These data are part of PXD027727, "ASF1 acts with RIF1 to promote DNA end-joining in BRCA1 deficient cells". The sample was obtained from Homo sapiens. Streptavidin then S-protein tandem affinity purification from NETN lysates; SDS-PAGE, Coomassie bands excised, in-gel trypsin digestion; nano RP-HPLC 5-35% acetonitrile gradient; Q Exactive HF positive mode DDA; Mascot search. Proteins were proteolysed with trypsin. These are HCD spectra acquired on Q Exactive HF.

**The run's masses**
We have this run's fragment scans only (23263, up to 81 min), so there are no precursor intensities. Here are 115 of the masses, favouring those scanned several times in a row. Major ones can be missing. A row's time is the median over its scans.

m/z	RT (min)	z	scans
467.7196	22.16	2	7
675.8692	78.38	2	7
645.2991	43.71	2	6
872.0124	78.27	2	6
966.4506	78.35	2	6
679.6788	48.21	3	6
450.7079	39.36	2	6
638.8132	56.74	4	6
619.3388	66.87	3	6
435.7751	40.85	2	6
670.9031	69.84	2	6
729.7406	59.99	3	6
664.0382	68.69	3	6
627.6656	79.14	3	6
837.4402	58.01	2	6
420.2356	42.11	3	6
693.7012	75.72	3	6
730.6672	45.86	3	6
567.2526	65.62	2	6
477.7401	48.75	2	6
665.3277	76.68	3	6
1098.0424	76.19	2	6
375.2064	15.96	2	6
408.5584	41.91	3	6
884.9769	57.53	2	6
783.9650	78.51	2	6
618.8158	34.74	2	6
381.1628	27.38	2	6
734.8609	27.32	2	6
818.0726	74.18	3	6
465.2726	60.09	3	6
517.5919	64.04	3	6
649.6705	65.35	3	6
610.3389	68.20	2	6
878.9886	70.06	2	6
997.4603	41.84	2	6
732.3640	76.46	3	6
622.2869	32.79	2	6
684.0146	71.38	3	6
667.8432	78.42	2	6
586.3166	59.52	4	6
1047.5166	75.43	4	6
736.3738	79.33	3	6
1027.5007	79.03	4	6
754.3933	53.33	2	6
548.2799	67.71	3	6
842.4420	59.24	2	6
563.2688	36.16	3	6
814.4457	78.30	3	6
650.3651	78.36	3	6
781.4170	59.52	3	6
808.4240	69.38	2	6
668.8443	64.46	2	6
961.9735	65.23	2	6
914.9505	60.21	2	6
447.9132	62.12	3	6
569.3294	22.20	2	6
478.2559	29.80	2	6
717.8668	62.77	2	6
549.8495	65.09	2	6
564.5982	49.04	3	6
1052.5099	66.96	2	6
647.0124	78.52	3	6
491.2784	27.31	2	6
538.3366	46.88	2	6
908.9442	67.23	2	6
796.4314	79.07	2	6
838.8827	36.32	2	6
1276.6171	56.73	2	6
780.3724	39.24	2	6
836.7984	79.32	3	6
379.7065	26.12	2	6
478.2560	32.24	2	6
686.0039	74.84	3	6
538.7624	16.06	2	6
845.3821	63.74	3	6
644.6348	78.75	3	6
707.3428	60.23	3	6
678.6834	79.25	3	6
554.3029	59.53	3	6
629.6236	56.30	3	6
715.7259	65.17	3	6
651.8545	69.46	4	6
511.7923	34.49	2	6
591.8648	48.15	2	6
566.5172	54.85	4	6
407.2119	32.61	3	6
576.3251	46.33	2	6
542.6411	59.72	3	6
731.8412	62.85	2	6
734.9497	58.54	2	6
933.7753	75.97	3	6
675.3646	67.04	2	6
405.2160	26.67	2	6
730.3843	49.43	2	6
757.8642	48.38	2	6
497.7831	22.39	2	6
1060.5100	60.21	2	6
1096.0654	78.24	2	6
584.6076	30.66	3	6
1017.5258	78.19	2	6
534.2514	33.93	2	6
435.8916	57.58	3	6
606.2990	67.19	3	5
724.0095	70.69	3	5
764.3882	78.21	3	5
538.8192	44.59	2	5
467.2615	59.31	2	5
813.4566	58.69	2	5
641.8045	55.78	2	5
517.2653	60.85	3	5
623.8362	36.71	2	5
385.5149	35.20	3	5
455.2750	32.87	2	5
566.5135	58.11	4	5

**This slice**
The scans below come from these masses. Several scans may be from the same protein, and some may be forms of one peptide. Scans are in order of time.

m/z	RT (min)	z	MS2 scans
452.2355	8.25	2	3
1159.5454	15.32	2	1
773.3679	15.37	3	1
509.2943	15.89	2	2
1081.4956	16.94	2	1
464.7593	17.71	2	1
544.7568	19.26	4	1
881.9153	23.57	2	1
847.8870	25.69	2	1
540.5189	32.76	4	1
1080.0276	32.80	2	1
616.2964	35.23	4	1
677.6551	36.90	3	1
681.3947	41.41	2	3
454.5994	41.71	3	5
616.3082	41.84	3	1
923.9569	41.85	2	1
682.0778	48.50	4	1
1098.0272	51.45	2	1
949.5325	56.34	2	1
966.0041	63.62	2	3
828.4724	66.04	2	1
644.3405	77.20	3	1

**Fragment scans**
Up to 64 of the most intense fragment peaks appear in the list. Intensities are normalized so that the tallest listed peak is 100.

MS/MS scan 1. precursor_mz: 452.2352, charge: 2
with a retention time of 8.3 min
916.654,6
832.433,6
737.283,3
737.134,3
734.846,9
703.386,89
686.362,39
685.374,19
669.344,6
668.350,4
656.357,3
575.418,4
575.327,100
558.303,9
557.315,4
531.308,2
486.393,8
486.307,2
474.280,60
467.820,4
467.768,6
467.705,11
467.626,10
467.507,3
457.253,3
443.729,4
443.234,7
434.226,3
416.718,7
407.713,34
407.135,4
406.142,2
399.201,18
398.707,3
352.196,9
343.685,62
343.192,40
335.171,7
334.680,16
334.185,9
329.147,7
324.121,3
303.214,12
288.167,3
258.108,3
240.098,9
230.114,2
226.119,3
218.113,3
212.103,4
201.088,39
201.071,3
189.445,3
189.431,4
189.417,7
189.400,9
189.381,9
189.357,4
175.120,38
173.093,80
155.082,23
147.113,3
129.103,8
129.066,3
What each peak is: 575.327 is y5, 703.386 is y6, 173.093 is a2, 343.685 is y6-NH3++, 474.280 is y4, 343.192 is y6-H2O++, 686.362 is y6-NH3, 201.088 is b2, 175.120 is y1, 407.713 is y7-H2O++, 685.374 is y6-H2O, 303.214 is y2, 240.098 is int(EQ-H2O), 558.303 is y5-NH3, 352.196 is y6++, 416.718 is y7++, 443.234 is precursor-H2O++, 329.147 is b3, 832.433 is y7, 212.103 is int(QT-H2O), 557.315 is y5-H2O, 443.729 is precursor-NH3++, 457.253 is y4-NH3, 258.108 is int(EQ), 288.167 is y5++, 230.114 is int(QT)
Matches: {"AEQTGNKR": "99%"}
From: Telomere-associated protein RIF1 (RIF1, Q5UIP0)

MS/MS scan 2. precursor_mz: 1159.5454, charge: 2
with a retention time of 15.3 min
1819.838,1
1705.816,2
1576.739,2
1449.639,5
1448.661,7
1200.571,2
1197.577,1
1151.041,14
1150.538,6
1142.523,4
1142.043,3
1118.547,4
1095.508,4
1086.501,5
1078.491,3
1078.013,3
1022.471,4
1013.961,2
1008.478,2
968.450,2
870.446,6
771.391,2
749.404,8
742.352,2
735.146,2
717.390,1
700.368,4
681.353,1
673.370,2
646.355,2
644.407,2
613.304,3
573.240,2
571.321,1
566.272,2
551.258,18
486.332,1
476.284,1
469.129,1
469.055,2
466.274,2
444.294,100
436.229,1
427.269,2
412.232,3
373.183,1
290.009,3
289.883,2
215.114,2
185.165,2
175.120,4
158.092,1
What each peak is: 551.258 is b10-NH3++, 1151.041 is precursor-NH3++, 1448.661 is b13, 870.446 is y7, 1150.538 is precursor-H2O++, 1086.501 is b19++, 700.368 is b6, 1118.547 is b10, 1022.471 is b18++, 1095.508 is y9-H2O, 412.232 is y3, 613.304 is y5, 742.352 is y6, 1013.961 is b18-NH3++, 1200.571 is y10, 968.450 is y8-NH3, 1576.739 is b14, 1705.816 is b15, 571.321 is b5, 373.183 is b3, 1819.838 is b16
Matches: {"RSEVVESTTESQDKENSHQK": "99%"}
From: Telomere-associated protein RIF1 (RIF1, Q5UIP0)

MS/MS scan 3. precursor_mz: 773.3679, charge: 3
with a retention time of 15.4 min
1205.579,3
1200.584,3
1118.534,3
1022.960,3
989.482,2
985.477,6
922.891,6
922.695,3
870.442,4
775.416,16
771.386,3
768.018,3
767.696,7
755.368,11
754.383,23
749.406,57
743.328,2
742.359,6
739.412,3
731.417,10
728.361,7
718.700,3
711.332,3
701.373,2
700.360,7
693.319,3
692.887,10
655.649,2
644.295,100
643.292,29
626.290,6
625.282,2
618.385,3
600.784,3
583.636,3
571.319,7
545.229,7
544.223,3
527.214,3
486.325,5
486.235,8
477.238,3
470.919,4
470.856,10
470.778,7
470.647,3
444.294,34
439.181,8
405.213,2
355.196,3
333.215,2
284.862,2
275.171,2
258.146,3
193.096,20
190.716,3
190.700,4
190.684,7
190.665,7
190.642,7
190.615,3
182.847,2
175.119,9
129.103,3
The same neutral mass as scan 2, in a different charge state and at about the same time. Shared peaks include scan 2's b5, b6, b10, y6, y7 and y10.
What each peak is: 486.235 is b9-H2O++, 700.360 is b6, 767.696 is precursor-NH3+++, 571.319 is b5, 742.359 is y6, 985.477 is y8, 870.442 is y7, 1118.534 is b10, 1200.584 is y10, 600.784 is y10++, 258.146 is y2-NH3, 1205.579 is b11, 129.103 is y1-H2O, 989.482 is b9, 275.171 is y2
Matches: {"RSEVVESTTESQDKENSHQK": "90%"}
From: Telomere-associated protein RIF1 (RIF1, Q5UIP0)

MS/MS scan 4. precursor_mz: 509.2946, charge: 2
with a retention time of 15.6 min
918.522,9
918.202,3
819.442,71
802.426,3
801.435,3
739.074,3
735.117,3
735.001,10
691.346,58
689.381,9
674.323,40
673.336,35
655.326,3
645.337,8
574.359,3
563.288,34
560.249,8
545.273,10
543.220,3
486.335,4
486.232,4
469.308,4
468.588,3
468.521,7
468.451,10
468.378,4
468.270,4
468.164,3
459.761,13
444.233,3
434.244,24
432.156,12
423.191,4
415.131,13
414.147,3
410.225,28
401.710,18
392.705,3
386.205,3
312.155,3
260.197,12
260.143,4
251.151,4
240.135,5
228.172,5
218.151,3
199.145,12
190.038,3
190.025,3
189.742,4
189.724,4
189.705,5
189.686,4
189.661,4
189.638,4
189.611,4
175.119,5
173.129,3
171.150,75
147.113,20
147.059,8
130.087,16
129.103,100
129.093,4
What each peak is: 129.103 is y1-H2O, 171.150 is a2, 819.442 is y6, 691.346 is y5, 674.323 is y5-NH3, 673.336 is y5-H2O, 563.288 is y4, 410.225 is y6++, 434.244 is y3, 147.113 is y1, 401.710 is y6-NH3++, 130.087 is y1-NH3, 459.761 is y7++, 432.156 is int(QEC[+71.0371]), 199.145 is b2, 260.197 is y2, 545.273 is y4-H2O, 560.249 is int(KQEC[+71.0371]), 228.172 is int(VK), 386.205 is int(KQE), 801.435 is y6-H2O, 414.147 is int(QEC[+71.0371]-H2O)
Matches: {"VVKQEC[+71.0371]IK": "90%"}
From: Telomere-associated protein RIF1 (RIF1, Q5UIP0)

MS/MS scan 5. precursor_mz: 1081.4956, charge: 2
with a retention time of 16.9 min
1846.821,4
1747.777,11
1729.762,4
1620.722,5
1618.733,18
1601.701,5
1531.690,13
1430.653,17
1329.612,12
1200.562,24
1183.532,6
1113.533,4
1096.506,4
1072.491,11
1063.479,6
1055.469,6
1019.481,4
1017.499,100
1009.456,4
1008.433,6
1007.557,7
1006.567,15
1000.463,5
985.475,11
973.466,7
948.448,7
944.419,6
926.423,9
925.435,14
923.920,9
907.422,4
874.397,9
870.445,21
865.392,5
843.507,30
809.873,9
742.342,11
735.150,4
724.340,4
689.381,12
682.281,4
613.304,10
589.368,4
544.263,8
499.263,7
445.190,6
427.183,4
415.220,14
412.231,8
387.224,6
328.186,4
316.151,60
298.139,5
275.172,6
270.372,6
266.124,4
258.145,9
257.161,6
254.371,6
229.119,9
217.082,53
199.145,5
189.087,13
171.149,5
Relative to scan 2, the neutral mass is about 156.10 Da lighter. Recurring here: scan 2's y3, y5, y6, y7 and y10. Shifted by that mass, divided by the ion's charge: that scan's b3 to 217.082 (b2 here), b5 to 415.220 (b4 here), b6 to 544.263 (b5 here), b18++ to 944.419 (b17++ here), b19++ to 1008.433 (b18++ here).
What each peak is: 316.151 is b3, 217.082 is b2, 1200.562 is y10, 870.445 is y7, 1618.733 is y14, 1430.653 is y12, 415.220 is b4, 1531.690 is y13, 189.087 is a2, 1329.612 is y11, 1072.491 is precursor-H2O++, 985.475 is y8, 742.342 is y6, 1747.777 is y15, 613.304 is y5, 809.873 is y14++, 258.145 is y2-NH3, 229.119 is int(EV), 923.920 is y16++, 874.397 is y15++, 544.263 is b5, 412.231 is y3, 973.466 is y17++, 499.263 is y4, 257.161 is y2-H2O, 387.224 is a4, 944.419 is b17++, 275.172 is y2, 1008.433 is b18++, 1183.532 is y10-NH3, 1601.701 is y14-NH3, 199.145 is int(VV), 298.139 is b3-H2O, 865.392 is y15-H2O++, 171.149 is int(VV-CO), 328.186 is int(EVV), 724.340 is y6-H2O, 1113.533 is y9, 1096.506 is y9-NH3, 266.124 is int(HQ), 1729.762 is y15-H2O
Matches: {"SEVVESTTESQDKENSHQK": "99%"}
From: Telomere-associated protein RIF1 (RIF1, Q5UIP0)

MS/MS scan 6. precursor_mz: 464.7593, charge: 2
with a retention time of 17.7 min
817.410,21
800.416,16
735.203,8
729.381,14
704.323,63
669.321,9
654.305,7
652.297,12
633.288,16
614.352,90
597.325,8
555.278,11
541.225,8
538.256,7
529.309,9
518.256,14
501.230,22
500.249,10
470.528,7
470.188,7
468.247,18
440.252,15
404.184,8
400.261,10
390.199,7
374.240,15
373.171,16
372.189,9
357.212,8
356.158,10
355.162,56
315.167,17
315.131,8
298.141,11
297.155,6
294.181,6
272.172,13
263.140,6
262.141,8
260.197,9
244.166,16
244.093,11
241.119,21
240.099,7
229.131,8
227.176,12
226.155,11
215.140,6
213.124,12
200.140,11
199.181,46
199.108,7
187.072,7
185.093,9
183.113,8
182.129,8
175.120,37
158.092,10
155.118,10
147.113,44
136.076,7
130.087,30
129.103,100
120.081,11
What each peak is: 129.103 is y1-H2O, 614.352 is y5, 355.162 is int(PE[+14.0157]N), 147.113 is y1, 130.087 is y1-NH3, 468.247 is int(PE[+14.0157]NI), 315.167 is b3, 800.416 is y7, 374.240 is y3, 729.381 is y6, 652.297 is b6-NH3, 555.278 is b5, 200.140 is b2, 298.141 is b3-NH3, 669.321 is b6, 260.197 is y2, 357.212 is y3-NH3, 183.113 is b2-NH3, 597.325 is y5-NH3, 182.129 is b2-H2O, 538.256 is b5-NH3, 470.188 is int(DPE[+14.0157]N), 297.155 is b3-H2O
Matches: {"KADPE[+14.0157]NIK": "90%"}
From: Telomere-associated protein RIF1 (RIF1, Q5UIP0)

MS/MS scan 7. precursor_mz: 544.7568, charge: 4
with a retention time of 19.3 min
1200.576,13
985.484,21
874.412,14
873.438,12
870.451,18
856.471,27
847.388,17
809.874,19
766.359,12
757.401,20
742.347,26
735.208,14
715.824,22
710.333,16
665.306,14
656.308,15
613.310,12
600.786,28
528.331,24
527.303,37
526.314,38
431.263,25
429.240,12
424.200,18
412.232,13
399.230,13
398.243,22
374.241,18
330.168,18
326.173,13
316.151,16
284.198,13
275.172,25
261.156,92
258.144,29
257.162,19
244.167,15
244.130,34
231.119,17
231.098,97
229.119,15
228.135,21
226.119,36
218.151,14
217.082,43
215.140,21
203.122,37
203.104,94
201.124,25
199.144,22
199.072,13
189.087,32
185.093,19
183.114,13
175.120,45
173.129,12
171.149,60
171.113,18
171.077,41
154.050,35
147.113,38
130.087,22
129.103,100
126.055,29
Compared with scan 5, the neutral mass is about 14.02 Da heavier. The peaks in common include that scan's y2, y3, y5, y6, y7, y8, y10 and y14++.
What each peak is: 129.103 is y1-H2O, 217.082 is b2, 147.113 is y1, 189.087 is a2, 258.144 is y2-NH3, 600.786 is y10++, 742.347 is y6, 275.172 is y2, 130.087 is y1-NH3, 715.824 is y12++, 985.484 is y8, 257.162 is y2-H2O, 809.874 is y14++, 330.168 is int(VE[+14.0157]S), 870.451 is y7, 847.388 is b8, 316.151 is b3, 656.308 is y11-H2O++, 665.306 is y11++, 199.072 is b2-H2O, 1200.576 is y10, 412.232 is y3, 613.310 is y5, 766.359 is y13++
Matches: {"SEVVE[+14.0157]STTESQDKENSHQK": "60%", "SE[+14.0157]VVESTTESQDKENSHQK": "25%"}
The doubt is over which residue is modified.
From: Telomere-associated protein RIF1 (RIF1, Q5UIP0)

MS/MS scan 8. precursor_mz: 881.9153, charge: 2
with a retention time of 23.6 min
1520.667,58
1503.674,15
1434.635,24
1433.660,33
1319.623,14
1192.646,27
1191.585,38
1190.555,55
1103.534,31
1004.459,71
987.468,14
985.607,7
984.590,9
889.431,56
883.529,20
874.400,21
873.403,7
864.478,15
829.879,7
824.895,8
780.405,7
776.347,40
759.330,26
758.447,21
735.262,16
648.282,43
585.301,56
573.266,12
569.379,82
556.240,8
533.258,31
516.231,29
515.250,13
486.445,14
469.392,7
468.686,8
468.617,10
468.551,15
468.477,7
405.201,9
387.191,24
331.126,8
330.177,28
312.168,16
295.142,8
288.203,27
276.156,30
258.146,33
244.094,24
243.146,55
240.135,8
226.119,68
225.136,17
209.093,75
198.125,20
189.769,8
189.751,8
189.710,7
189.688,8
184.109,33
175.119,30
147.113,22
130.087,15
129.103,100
What each peak is: 129.103 is y1-H2O, 1004.459 is y8, 226.119 is b2-NH3, 1520.667 is y13, 889.431 is y7, 1190.555 is y10, 243.146 is b2, 648.282 is y5, 776.347 is y6, 258.146 is y2-H2O, 1433.660 is y12, 533.258 is y4, 1103.534 is y9, 276.156 is y2, 516.231 is y4-NH3, 330.177 is b3, 759.330 is y6-NH3, 244.094 is int(NE), 387.191 is y3-H2O, 147.113 is y1, 874.400 is b8, 225.136 is b2-H2O, 312.168 is b3-H2O, 1503.674 is y13-NH3, 130.087 is y1-NH3, 987.468 is b9, 515.250 is y4-H2O, 573.266 is b5, 405.201 is y3, 824.895 is y14++, 331.126 is int(SNE), 556.240 is b5-NH3, 873.403 is precursor-NH3++
Matches: {"NKSNESVDIQDQEEK": "90%"}
From: Telomere-associated protein RIF1 (RIF1, Q5UIP0)

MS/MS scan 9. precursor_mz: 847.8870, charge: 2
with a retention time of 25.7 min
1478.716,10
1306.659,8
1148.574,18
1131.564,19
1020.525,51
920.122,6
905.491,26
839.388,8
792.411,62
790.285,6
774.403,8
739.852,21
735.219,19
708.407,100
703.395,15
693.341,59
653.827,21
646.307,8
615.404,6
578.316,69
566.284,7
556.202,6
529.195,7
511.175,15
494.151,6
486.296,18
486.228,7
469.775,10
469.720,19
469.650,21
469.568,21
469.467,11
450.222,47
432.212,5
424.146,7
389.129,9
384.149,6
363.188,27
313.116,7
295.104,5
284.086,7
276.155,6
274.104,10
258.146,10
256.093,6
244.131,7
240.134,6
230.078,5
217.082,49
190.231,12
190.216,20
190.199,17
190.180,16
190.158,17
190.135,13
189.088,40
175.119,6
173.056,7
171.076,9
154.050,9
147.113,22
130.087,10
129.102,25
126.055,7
What each peak is: 578.316 is y5, 792.411 is y7, 693.341 is y6, 1020.525 is y9, 217.082 is b2, 450.222 is y4, 189.088 is a2, 363.188 is y3, 905.491 is y8, 129.102 is y1-H2O, 147.113 is y1, 653.827 is y12++, 739.852 is y14++, 1131.564 is y10-NH3, 1148.574 is y10, 130.087 is y1-NH3, 274.104 is b3, 1478.716 is y14, 258.146 is y2-H2O, 389.129 is b4, 839.388 is precursor-NH3++, 1306.659 is y12, 774.403 is y7-H2O, 173.056 is int(GD), 529.195 is b6-H2O, 244.131 is int(DK), 566.284 is y10-NH3++, 256.093 is b3-H2O, 790.285 is b8, 276.155 is y2, 230.078 is int(GDG), 432.212 is y4-H2O
Matches: {"SEGDGTQDIVDKSSEK": "90%"}
From: Telomere-associated protein RIF1 (RIF1, Q5UIP0)

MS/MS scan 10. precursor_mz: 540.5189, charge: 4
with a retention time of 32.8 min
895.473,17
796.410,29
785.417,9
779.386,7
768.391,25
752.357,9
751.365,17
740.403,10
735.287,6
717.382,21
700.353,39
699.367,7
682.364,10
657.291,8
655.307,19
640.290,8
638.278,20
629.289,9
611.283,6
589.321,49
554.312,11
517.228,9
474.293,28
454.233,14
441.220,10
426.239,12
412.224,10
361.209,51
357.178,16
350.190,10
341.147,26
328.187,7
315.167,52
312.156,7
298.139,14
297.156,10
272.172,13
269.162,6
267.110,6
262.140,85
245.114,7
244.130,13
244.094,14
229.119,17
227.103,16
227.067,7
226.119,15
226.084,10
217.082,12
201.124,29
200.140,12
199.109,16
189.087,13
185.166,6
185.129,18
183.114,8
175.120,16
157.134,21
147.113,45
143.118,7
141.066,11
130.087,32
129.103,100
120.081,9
Against scan 6, this peptide measures about 1230.54 Da heavier. The peaks in common include scan 6's b2, b3 and y1.
What each peak is: 129.103 is y1-H2O, 262.140 is y2, 315.167 is b3, 361.209 is y3, 589.321 is y5, 147.113 is y1, 700.353 is y6-NH3, 130.087 is y1-NH3, 201.124 is int(DI-CO), 474.293 is y4, 341.147 is int(PEN), 768.391 is b7, 717.382 is y6, 638.278 is b6-NH3, 655.307 is b6, 751.365 is b7-NH3, 229.119 is int(DI), 199.109 is int(PE-CO), 227.103 is int(PE), 357.178 is int(ENI), 298.139 is b3-NH3, 244.094 is int(EN), 454.233 is int(PENI), 244.130 is y2-H2O, 189.087 is int(SE-CO), 200.140 is b2, 217.082 is int(SE), 297.156 is b3-H2O, 350.190 is y6-H2O++, 412.224 is b4, 226.084 is int(EN-H2O), 183.114 is b2-NH3, 699.367 is y6-H2O, 245.114 is y2-NH3, 328.187 is int(DIV)
Matches: {"KADPENIKSEGDGTQDIVDK": "99%"}
From: Telomere-associated protein RIF1 (RIF1, Q5UIP0)

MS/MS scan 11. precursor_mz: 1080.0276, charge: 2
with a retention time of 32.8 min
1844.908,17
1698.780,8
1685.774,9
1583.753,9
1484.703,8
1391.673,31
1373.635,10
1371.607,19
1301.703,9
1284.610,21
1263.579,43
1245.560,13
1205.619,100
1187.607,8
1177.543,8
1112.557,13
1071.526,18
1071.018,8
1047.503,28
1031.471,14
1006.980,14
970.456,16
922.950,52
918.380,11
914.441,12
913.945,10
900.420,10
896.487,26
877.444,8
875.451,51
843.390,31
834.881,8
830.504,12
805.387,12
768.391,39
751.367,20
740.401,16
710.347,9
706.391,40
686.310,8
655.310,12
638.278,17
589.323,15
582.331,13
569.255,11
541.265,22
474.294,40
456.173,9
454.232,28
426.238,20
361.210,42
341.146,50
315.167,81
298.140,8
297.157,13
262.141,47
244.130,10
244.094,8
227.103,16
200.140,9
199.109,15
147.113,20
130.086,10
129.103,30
Same neutral mass as scan 10, in a different charge state and at about the same time. The peaks in common include scan 10's b3, b6, b7, y1, y2, y3, y4 and y5.
What each peak is: 315.167 is b3, 922.950 is y17++, 875.451 is y8, 341.146 is int(PEN), 262.141 is y2, 1263.579 is y12, 361.210 is y3, 474.294 is y4, 768.391 is b7, 1391.673 is y13, 843.390 is b16++, 129.103 is y1-H2O, 454.232 is int(PENI), 1047.503 is y10, 896.487 is b8, 541.265 is b5, 1284.610 is b12, 751.367 is b7-NH3, 147.113 is y1, 1071.526 is precursor-NH3++, 638.278 is b6-NH3, 1844.908 is y17, 740.401 is a7, 227.103 is int(PE), 589.323 is y5, 199.109 is int(PE-CO), 1006.980 is b19++, 1245.560 is y12-H2O, 1112.557 is b10, 582.331 is int(PENIK), 297.157 is b3-H2O, 914.441 is y17-NH3++, 655.310 is b6, 244.130 is y2-H2O, 913.945 is y17-H2O++, 130.086 is y1-NH3, 200.140 is b2, 1685.774 is b16, 456.173 is int(DPEN), 244.094 is int(EN), 298.140 is b3-NH3, 834.881 is b16-NH3++, 1071.018 is precursor-H2O++
Matches: {"KADPENIKSEGDGTQDIVDK": "99%"}
From: Telomere-associated protein RIF1 (RIF1, Q5UIP0)

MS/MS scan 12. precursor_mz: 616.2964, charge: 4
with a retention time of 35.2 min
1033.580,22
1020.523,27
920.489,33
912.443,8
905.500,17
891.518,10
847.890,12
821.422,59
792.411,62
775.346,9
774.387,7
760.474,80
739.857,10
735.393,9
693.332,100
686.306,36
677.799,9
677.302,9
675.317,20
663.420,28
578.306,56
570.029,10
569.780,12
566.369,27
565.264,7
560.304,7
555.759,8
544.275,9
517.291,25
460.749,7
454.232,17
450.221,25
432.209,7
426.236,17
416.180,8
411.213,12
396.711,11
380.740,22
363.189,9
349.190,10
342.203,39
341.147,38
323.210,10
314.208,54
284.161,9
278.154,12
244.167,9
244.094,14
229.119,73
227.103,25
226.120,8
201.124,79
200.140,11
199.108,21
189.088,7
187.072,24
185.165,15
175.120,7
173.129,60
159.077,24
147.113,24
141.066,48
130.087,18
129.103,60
Against scan 9, the neutral mass is about 767.40 Da heavier. Shared peaks include that scan's y1, y3, y4, y7, y8, y9 and y14++.
What each peak is: 792.411 is y7, 129.103 is y1-H2O, 341.147 is int(PEN), 1020.523 is y9, 450.221 is y4, 159.077 is a2, 147.113 is y1, 187.072 is b2, 130.087 is y1-NH3, 905.500 is y8, 454.232 is int(PENI), 569.780 is y21++++, 847.890 is y16++, 396.711 is y7++, 739.857 is y14++, 570.029 is y21++++ 13C, 363.189 is y3, 432.209 is y4-H2O, 560.304 is y5-H2O
Matches: {"ADPENIKSEGDGTQDIVDKSSEK": "99%"}
From: Telomere-associated protein RIF1 (RIF1, Q5UIP0)
Probable co-eluting peptide: VEIMPPPPKPK, charge 2, m/z 616.86; its peaks: 229.119 is b2, 244.167 is y2, 342.203 is b3, 566.369 is y5, 663.420 is y6, 760.474 is y7, 891.518 is y8

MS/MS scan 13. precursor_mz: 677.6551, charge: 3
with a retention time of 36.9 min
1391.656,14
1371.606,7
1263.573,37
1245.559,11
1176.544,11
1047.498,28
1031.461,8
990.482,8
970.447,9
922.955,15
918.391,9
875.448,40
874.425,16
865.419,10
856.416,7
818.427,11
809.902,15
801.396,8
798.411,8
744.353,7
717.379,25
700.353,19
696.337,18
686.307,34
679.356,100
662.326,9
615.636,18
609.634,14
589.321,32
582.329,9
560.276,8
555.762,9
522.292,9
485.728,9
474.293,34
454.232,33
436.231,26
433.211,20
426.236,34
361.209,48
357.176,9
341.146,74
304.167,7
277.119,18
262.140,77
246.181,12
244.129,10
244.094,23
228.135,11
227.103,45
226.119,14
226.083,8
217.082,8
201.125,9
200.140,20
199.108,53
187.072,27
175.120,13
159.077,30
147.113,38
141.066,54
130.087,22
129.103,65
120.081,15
Compared with scan 11, this peptide measures about 128.10 Da lighter. The peaks in common include that scan's y3, y4, y5, y8, y10, y12, y13 and y17++. Shifted by that mass: scan 11's b3 to 187.072 (b2 here).
What each peak is: 262.140 is y2, 341.146 is int(PEN), 129.103 is y1-H2O, 199.108 is int(PE-CO), 361.209 is y3, 227.103 is int(PE), 875.448 is y8, 147.113 is y1, 1263.573 is y12, 474.293 is y4, 454.232 is int(PENI), 589.321 is y5, 159.077 is a2, 1047.498 is y10, 187.072 is b2, 717.379 is y6, 244.094 is int(EN), 130.087 is y1-NH3, 200.140 is int(NI-CO), 700.353 is y6-NH3, 615.636 is y17+++, 696.337 is y13++, 874.425 is y16++, 809.902 is y15++, 922.955 is y17++, 1391.656 is y13, 228.135 is int(NI), 1245.559 is y12-H2O, 1176.544 is y11, 818.427 is y7, 244.129 is y2-H2O, 865.419 is y16-H2O++, 357.176 is int(ENI), 582.329 is int(PENIK), 226.083 is int(EN-H2O), 990.482 is y9, 801.396 is y7-NH3, 217.082 is int(SE)
Matches: {"ADPENIKSEGDGTQDIVDK": "99%"}
From: Telomere-associated protein RIF1 (RIF1, Q5UIP0)

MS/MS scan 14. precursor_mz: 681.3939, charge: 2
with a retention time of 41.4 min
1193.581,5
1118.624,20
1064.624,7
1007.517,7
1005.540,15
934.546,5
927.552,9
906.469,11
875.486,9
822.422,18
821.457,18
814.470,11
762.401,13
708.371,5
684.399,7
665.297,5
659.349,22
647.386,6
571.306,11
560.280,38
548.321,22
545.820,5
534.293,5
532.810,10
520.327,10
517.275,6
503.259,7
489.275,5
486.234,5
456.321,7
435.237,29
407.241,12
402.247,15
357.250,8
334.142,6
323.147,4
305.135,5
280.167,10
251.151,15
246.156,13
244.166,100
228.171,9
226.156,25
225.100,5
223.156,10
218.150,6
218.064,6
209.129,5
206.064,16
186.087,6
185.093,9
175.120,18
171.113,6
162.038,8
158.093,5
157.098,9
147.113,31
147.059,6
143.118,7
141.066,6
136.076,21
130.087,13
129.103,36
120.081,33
What each peak is: 244.166 is y2, 129.103 is y1-H2O, 147.113 is y1, 435.237 is b4, 226.156 is y2-H2O, 548.321 is b5, 1118.624 is b10, 1005.540 is b9, 130.087 is y1-NH3, 407.241 is a4, 906.469 is b8, 814.470 is y7, 532.810 is y9++, 520.327 is a5, 280.167 is b3-H2O, 927.552 is y8, 185.093 is b2, 157.098 is a2, 357.250 is y3, 456.321 is y4
Matches: {"SPLHIKDDVLPK": "99%"}
From: Telomere-associated protein RIF1 (RIF1, Q5UIP0)

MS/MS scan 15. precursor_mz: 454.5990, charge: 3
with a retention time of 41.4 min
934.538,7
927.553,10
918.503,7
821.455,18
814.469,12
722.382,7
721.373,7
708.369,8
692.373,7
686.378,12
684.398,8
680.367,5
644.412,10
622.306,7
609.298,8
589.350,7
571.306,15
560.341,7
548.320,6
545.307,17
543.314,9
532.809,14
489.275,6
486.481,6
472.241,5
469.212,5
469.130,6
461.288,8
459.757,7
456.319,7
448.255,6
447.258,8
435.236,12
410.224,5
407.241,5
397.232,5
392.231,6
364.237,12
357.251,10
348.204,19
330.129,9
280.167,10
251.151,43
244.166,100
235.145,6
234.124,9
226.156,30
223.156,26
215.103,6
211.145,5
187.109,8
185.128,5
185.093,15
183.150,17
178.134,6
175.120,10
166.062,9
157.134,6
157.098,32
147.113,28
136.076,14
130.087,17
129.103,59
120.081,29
Same neutral mass as scan 14, at another charge and at about the same time. The peaks in common include that scan's b5, y1, y2, y3, y4, y7, y8 and y9++.
What each peak is: 244.166 is y2, 129.103 is y1-H2O, 157.098 is a2, 226.156 is y2-H2O, 147.113 is y1, 348.204 is int(PLH), 130.087 is y1-NH3, 185.093 is b2, 532.809 is y9++, 435.236 is b4, 814.469 is y7, 364.237 is int(LHI), 686.378 is y6, 280.167 is b3-H2O, 357.251 is y3, 927.553 is y8, 330.129 is int(DDV), 461.288 is int(PLHI), 589.350 is y10++, 456.319 is y4, 548.320 is b5, 472.241 is int(IKDD), 407.241 is a4
Matches: {"SPLHIKDDVLPK": "99%"}
From: Telomere-associated protein RIF1 (RIF1, Q5UIP0)

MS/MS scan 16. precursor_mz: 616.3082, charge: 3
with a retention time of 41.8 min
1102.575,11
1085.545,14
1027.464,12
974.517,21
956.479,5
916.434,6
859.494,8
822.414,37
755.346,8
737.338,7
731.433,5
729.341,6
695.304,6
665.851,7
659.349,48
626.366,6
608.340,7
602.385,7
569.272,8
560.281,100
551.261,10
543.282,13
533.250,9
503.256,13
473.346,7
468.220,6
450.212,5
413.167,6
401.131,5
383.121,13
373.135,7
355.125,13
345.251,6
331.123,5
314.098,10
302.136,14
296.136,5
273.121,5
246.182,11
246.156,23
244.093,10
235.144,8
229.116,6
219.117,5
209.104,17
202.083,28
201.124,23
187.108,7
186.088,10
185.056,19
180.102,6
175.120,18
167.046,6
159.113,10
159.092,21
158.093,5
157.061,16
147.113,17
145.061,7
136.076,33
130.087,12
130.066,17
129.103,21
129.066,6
What each peak is: 202.083 is b2, 974.517 is y8, 129.103 is y1-H2O, 185.056 is b2-NH3, 147.113 is y1, 302.136 is int(SVD), 1085.545 is y9-NH3, 543.282 is y9-NH3++, 355.125 is int(DQE-H2O), 130.087 is y1-NH3, 1102.575 is y9, 246.182 is y2, 314.098 is b3-NH3, 859.494 is y7, 373.135 is int(DQE), 608.340 is y10++, 602.385 is y5, 665.851 is y11++, 473.346 is y4, 345.251 is y3, 331.123 is b3, 731.433 is y6, 401.131 is b4-NH3
Matches: {"SNESVDIQDQEEKVVK": "99%"}
From: Telomere-associated protein RIF1 (RIF1, Q5UIP0)

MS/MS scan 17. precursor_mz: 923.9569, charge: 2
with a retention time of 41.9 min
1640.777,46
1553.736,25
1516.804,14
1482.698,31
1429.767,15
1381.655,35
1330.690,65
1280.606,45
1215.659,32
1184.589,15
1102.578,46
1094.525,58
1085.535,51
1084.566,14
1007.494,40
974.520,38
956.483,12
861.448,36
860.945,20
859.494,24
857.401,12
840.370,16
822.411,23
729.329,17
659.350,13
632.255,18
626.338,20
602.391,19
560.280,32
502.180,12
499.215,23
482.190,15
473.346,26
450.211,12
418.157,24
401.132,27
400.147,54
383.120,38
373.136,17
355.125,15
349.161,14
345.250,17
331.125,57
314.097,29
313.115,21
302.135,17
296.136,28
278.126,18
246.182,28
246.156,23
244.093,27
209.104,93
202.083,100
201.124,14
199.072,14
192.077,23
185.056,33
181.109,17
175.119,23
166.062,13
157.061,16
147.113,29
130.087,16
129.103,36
Same neutral mass as scan 16, in a different charge state and at about the same time. Shared peaks include scan 16's y1, y2, y3, y4, y5, y7, y8 and y9.
What each peak is: 202.083 is b2, 1330.690 is y11, 331.125 is b3, 400.147 is b4-H2O, 1102.578 is y9, 974.520 is y8, 129.103 is y1-H2O, 185.056 is b2-NH3, 1215.659 is y10, 314.097 is b3-NH3, 147.113 is y1, 246.182 is y2, 401.132 is b4-NH3, 244.093 is int(NE), 473.346 is y4, 418.157 is b4, 859.494 is y7, 499.215 is b5-H2O, 313.115 is b3-H2O, 602.391 is y5, 632.255 is b6, 345.250 is y3, 373.136 is int(DQE), 302.135 is int(SVD), 130.087 is y1-NH3, 355.125 is int(DQE-H2O), 1429.767 is y12, 1516.804 is y13, 1084.566 is y9-H2O, 502.180 is int(DQEE)
Matches: {"SNESVDIQDQEEKVVK": "99%"}
From: Telomere-associated protein RIF1 (RIF1, Q5UIP0)

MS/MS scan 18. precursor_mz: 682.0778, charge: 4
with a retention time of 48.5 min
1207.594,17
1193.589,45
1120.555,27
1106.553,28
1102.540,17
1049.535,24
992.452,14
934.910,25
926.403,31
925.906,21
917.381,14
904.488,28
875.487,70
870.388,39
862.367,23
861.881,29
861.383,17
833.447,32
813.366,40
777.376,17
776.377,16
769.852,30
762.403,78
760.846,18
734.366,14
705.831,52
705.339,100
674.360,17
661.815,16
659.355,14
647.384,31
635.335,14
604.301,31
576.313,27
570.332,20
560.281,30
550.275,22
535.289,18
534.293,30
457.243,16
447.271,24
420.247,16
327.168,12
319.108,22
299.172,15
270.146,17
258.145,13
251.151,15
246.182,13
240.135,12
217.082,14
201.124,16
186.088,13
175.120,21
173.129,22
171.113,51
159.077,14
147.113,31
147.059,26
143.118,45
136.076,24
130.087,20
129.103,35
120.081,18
What each peak is: 171.113 is int(GL), 143.118 is int(GL-CO), 813.366 is y15++, 870.388 is y16++, 129.103 is y1-H2O, 833.447 is y7, 604.301 is y11++, 147.113 is y1, 926.403 is y17-NH3++, 769.852 is y14++, 861.881 is y16-NH3++, 904.488 is y8, 1120.555 is y10, 576.313 is y5, 934.910 is y17++, 447.271 is y4, 173.129 is int(LS-CO), 925.906 is y17-H2O++, 130.087 is y1-NH3, 570.332 is b6, 760.846 is y14-H2O++, 1207.594 is y11, 861.383 is y16-H2O++, 1102.540 is y10-H2O, 661.815 is y12++, 201.124 is int(LS), 457.243 is b5, 299.172 is int(QGL), 217.082 is int(SE), 159.077 is b2, 258.145 is int(KE), 186.088 is int(QG), 240.135 is int(KE-H2O)
Matches: {"ASQGLLSSIENSESDSSEAKEEGSRK": "99%"}
From: Telomere-associated protein RIF1 (RIF1, Q5UIP0)

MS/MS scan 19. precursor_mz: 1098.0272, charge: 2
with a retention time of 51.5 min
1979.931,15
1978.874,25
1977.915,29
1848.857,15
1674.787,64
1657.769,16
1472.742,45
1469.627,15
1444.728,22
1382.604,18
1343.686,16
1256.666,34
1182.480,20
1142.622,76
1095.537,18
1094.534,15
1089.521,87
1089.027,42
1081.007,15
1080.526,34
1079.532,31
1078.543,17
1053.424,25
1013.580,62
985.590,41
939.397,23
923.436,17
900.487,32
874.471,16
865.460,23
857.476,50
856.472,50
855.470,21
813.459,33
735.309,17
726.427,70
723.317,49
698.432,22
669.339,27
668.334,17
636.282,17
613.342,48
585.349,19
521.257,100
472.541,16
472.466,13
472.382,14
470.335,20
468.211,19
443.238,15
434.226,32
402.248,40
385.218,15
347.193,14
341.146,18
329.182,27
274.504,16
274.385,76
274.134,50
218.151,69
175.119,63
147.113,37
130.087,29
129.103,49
What each peak is: 521.257 is y5, 1089.521 is precursor-NH3++, 1142.622 is b11, 726.427 is b7, 218.151 is y2, 1674.787 is b16, 1013.580 is b10, 129.103 is y1-H2O, 723.317 is y7, 613.342 is b6, 1472.742 is b14, 1089.027 is precursor-H2O++, 147.113 is y1, 1256.666 is b12, 813.459 is b8, 434.226 is y4, 900.487 is b9, 130.087 is y1-NH3, 1977.915 is b19, 329.182 is y3-H2O, 1053.424 is y10, 939.397 is y9, 698.432 is a7, 1182.480 is y11, 585.349 is a6, 1382.604 is y13, 735.309 is y14++, 636.282 is y6, 1343.686 is b13, 1657.769 is b16-NH3, 443.238 is b4, 1848.857 is b18, 1469.627 is y14, 347.193 is y3
Matches: {"RASQGLLSSIENSESDSSEAK": "99%"}
From: Telomere-associated protein RIF1 (RIF1, Q5UIP0)

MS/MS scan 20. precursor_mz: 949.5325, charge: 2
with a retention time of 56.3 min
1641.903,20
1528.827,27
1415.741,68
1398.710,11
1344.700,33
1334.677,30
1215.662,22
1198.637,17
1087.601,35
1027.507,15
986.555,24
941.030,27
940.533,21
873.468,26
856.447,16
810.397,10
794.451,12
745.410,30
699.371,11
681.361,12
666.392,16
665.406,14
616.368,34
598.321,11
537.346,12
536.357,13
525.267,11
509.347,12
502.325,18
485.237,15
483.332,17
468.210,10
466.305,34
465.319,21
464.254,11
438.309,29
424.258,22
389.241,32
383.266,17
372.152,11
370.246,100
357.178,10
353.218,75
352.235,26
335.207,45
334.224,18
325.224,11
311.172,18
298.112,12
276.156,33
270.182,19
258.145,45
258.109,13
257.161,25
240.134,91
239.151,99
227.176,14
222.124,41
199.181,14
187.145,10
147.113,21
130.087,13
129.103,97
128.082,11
What each peak is: 370.246 is b3, 239.151 is b2-H2O, 129.103 is y1-H2O, 240.134 is b2-NH3, 353.218 is b3-NH3, 1415.741 is y12, 258.145 is y2-H2O, 1087.601 is y9, 616.368 is y5, 466.305 is b4-NH3, 276.156 is y2, 1344.700 is y11, 389.241 is y3, 745.410 is y6, 1528.827 is y13, 941.030 is precursor-NH3++, 352.235 is b3-H2O, 873.468 is y7, 257.161 is b2, 986.555 is y8, 1215.662 is y10, 147.113 is y1, 940.533 is precursor-H2O++, 465.319 is b4-H2O, 1641.903 is y14, 502.325 is y4, 1198.637 is y10-NH3, 483.332 is b4, 856.447 is y7-NH3, 485.237 is int(LQEN), 199.181 is int(LI-CO), 665.406 is b6-H2O, 227.176 is int(LI), 130.087 is y1-NH3, 258.109 is int(EQ), 536.357 is b5-H2O, 537.346 is b5-NH3, 699.371 is y12-H2O++, 372.152 is int(QEN), 1398.710 is y12-NH3, 357.178 is int(ENL)
Matches: {"QKLIAEQTLQENLIEK": "99%"}
From: Telomere-associated protein RIF1 (RIF1, Q5UIP0)

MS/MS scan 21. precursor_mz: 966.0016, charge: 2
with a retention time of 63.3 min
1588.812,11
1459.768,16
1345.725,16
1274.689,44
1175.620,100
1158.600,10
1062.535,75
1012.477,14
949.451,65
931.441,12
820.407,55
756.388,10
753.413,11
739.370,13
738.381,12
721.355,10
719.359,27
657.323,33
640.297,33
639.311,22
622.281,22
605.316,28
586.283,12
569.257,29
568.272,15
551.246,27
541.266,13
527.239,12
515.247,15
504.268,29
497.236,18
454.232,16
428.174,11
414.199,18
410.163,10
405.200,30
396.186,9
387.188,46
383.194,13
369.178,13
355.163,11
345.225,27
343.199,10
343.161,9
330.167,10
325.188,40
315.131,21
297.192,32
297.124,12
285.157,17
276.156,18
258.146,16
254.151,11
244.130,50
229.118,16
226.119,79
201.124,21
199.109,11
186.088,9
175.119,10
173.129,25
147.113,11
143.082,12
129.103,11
What each peak is: 1175.620 is y10, 226.119 is b3-H2O, 1062.535 is y9, 949.451 is y8, 820.407 is y7, 244.130 is b3, 387.188 is y3-H2O, 1274.689 is y11, 325.188 is b4-H2O, 657.323 is b7, 640.297 is b7-NH3, 405.200 is y3, 504.268 is y4, 569.257 is b6-NH3, 605.316 is y5, 719.359 is y6, 173.129 is int(TV-CO), 639.311 is b7-H2O, 315.131 is int(ENA), 201.124 is int(TV), 414.199 is int(VENA), 276.156 is y2, 285.157 is int(NAV), 229.118 is int(VE), 258.146 is y2-H2O, 1459.768 is y13, 1345.725 is y12, 454.232 is b5-H2O, 568.272 is b6-H2O, 739.370 is b8-NH3, 143.082 is b2, 738.381 is b8-H2O, 931.441 is y8-H2O, 586.283 is b6, 147.113 is y1, 129.103 is y1-H2O, 1588.812 is y14, 330.167 is int(TVE), 756.388 is b8, 1158.600 is y10-NH3, 343.199 is b4, 343.161 is int(VEN), 186.088 is int(NA)
Matches: {"AATVENAVLLETNTVEEK": "99%"}
From: Telomere-associated protein RIF1 (RIF1, Q5UIP0)

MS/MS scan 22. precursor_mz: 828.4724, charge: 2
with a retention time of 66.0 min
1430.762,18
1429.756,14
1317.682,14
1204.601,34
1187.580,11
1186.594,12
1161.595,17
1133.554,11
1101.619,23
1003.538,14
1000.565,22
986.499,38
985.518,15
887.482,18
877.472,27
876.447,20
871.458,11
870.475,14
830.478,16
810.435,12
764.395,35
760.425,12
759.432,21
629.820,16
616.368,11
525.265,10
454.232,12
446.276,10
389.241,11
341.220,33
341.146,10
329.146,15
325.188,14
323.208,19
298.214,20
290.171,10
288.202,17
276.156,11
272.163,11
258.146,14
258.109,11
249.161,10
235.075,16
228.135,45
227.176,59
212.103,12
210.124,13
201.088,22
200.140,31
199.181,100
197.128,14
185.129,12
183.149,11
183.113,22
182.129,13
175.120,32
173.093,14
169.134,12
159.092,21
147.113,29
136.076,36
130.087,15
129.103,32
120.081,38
Compared with scan 20, this peptide measures about 242.12 Da lighter. Shared peaks include that scan's y1, y2, y3 and y5.
What each peak is: 199.181 is a2, 227.176 is b2, 341.220 is int(NLI), 129.103 is y1-H2O, 147.113 is y1, 1101.619 is y9, 1000.565 is y8, 759.432 is y6, 298.214 is b3, 887.482 is y7, 1430.762 is y12 13C, 130.087 is y1-NH3, 329.146 is int(AEQ), 1429.756 is y12, 258.146 is y2-H2O, 389.241 is y3, 616.368 is y5, 276.156 is y2
Matches: {"LIAEQTLQE[+14.0157]NLIEK": "90%"}
From: Telomere-associated protein RIF1 (RIF1, Q5UIP0)

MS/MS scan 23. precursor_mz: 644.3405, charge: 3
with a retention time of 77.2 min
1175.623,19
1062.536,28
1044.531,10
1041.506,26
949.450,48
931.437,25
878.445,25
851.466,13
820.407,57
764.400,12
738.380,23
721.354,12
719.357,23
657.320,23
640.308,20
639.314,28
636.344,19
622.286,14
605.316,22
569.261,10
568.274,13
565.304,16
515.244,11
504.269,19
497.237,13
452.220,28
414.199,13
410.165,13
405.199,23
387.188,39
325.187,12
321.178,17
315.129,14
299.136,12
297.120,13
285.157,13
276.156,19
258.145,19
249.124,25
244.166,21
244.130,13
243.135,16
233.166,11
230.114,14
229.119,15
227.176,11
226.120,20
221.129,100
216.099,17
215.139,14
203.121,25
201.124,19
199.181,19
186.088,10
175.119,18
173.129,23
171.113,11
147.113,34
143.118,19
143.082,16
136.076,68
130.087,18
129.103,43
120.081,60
The same neutral mass as scan 21, in a different charge state, but 14 min later. Shared peaks include scan 21's y3, y4, y5, y6, y7, y8, y9 and y10.
What each peak is: 820.407 is y7, 949.450 is y8, 129.103 is y1-H2O, 387.188 is y3-H2O, 147.113 is y1, 1062.536 is y9, 639.314 is b7-H2O, 931.437 is y8-H2O, 719.357 is y6, 738.380 is b8-H2O, 657.320 is b7, 173.129 is int(TV-CO), 405.199 is y3, 605.316 is y5, 226.120 is b3-H2O, 143.118 is int(AV-CO), 258.145 is y2-H2O, 1175.623 is y10, 276.156 is y2, 201.124 is int(TV), 199.181 is int(LL-CO), 504.269 is y4, 130.087 is y1-NH3, 216.099 is int(TN), 243.135 is int(LE), 143.082 is b2, 229.119 is int(VE), 315.129 is int(ENA), 215.139 is int(LE-CO), 297.120 is int(ENA-H2O), 851.466 is b9-H2O, 244.130 is b3, 414.199 is int(VENA), 285.157 is int(NAV), 568.274 is b6-H2O, 325.187 is b4-H2O, 227.176 is int(LL), 171.113 is int(AV), 186.088 is int(NA), 569.261 is b6-NH3, 1044.531 is y9-H2O
Matches: {"AATVENAVLLETNTVEEK": "99%"}
From: Telomere-associated protein RIF1 (RIF1, Q5UIP0)

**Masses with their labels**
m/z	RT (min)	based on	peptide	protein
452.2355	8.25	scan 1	AEQTGNKR	RIF1
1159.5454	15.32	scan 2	RSEVVESTTESQDKENSHQK	RIF1
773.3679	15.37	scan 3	RSEVVESTTESQDKENSHQK	RIF1
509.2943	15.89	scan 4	VVKQEC[+71.0371]IK	RIF1
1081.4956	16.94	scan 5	SEVVESTTESQDKENSHQK	RIF1
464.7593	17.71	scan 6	KADPE[+14.0157]NIK	RIF1
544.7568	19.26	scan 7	SEVVE[+14.0157]STTESQDKENSHQK (site uncertain)	RIF1
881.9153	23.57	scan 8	NKSNESVDIQDQEEK	RIF1
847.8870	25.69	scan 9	SEGDGTQDIVDKSSEK	RIF1
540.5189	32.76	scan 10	KADPENIKSEGDGTQDIVDK	RIF1
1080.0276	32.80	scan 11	KADPENIKSEGDGTQDIVDK	RIF1
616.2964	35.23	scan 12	ADPENIKSEGDGTQDIVDKSSEK	RIF1
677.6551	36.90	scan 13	ADPENIKSEGDGTQDIVDK	RIF1
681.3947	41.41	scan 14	SPLHIKDDVLPK	RIF1
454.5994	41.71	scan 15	SPLHIKDDVLPK	RIF1
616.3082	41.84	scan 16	SNESVDIQDQEEKVVK	RIF1
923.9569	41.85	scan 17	SNESVDIQDQEEKVVK	RIF1
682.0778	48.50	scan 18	ASQGLLSSIENSESDSSEAKEEGSRK	RIF1
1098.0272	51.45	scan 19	RASQGLLSSIENSESDSSEAK	RIF1
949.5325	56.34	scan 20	QKLIAEQTLQENLIEK	RIF1
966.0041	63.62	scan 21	AATVENAVLLETNTVEEK	RIF1
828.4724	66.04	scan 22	LIAEQTLQE[+14.0157]NLIEK	RIF1
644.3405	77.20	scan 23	AATVENAVLLETNTVEEK	RIF1

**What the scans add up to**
- Scans 1, 2, 3, 4, 5, 6, 7, 8, 9, 10, 11, 12, 13, 14, 15, 16, 17, 18, 19, 20, 21, 22 and 23: 17 peptides of Telomere-associated protein RIF1 (RIF1, Q5UIP0). These scans cover residues 1294-1301, 1359-1376, 1421-1440, 1454-1481, 1505-1528, 1540-1566 and 1574-1596 of its 2472 residues.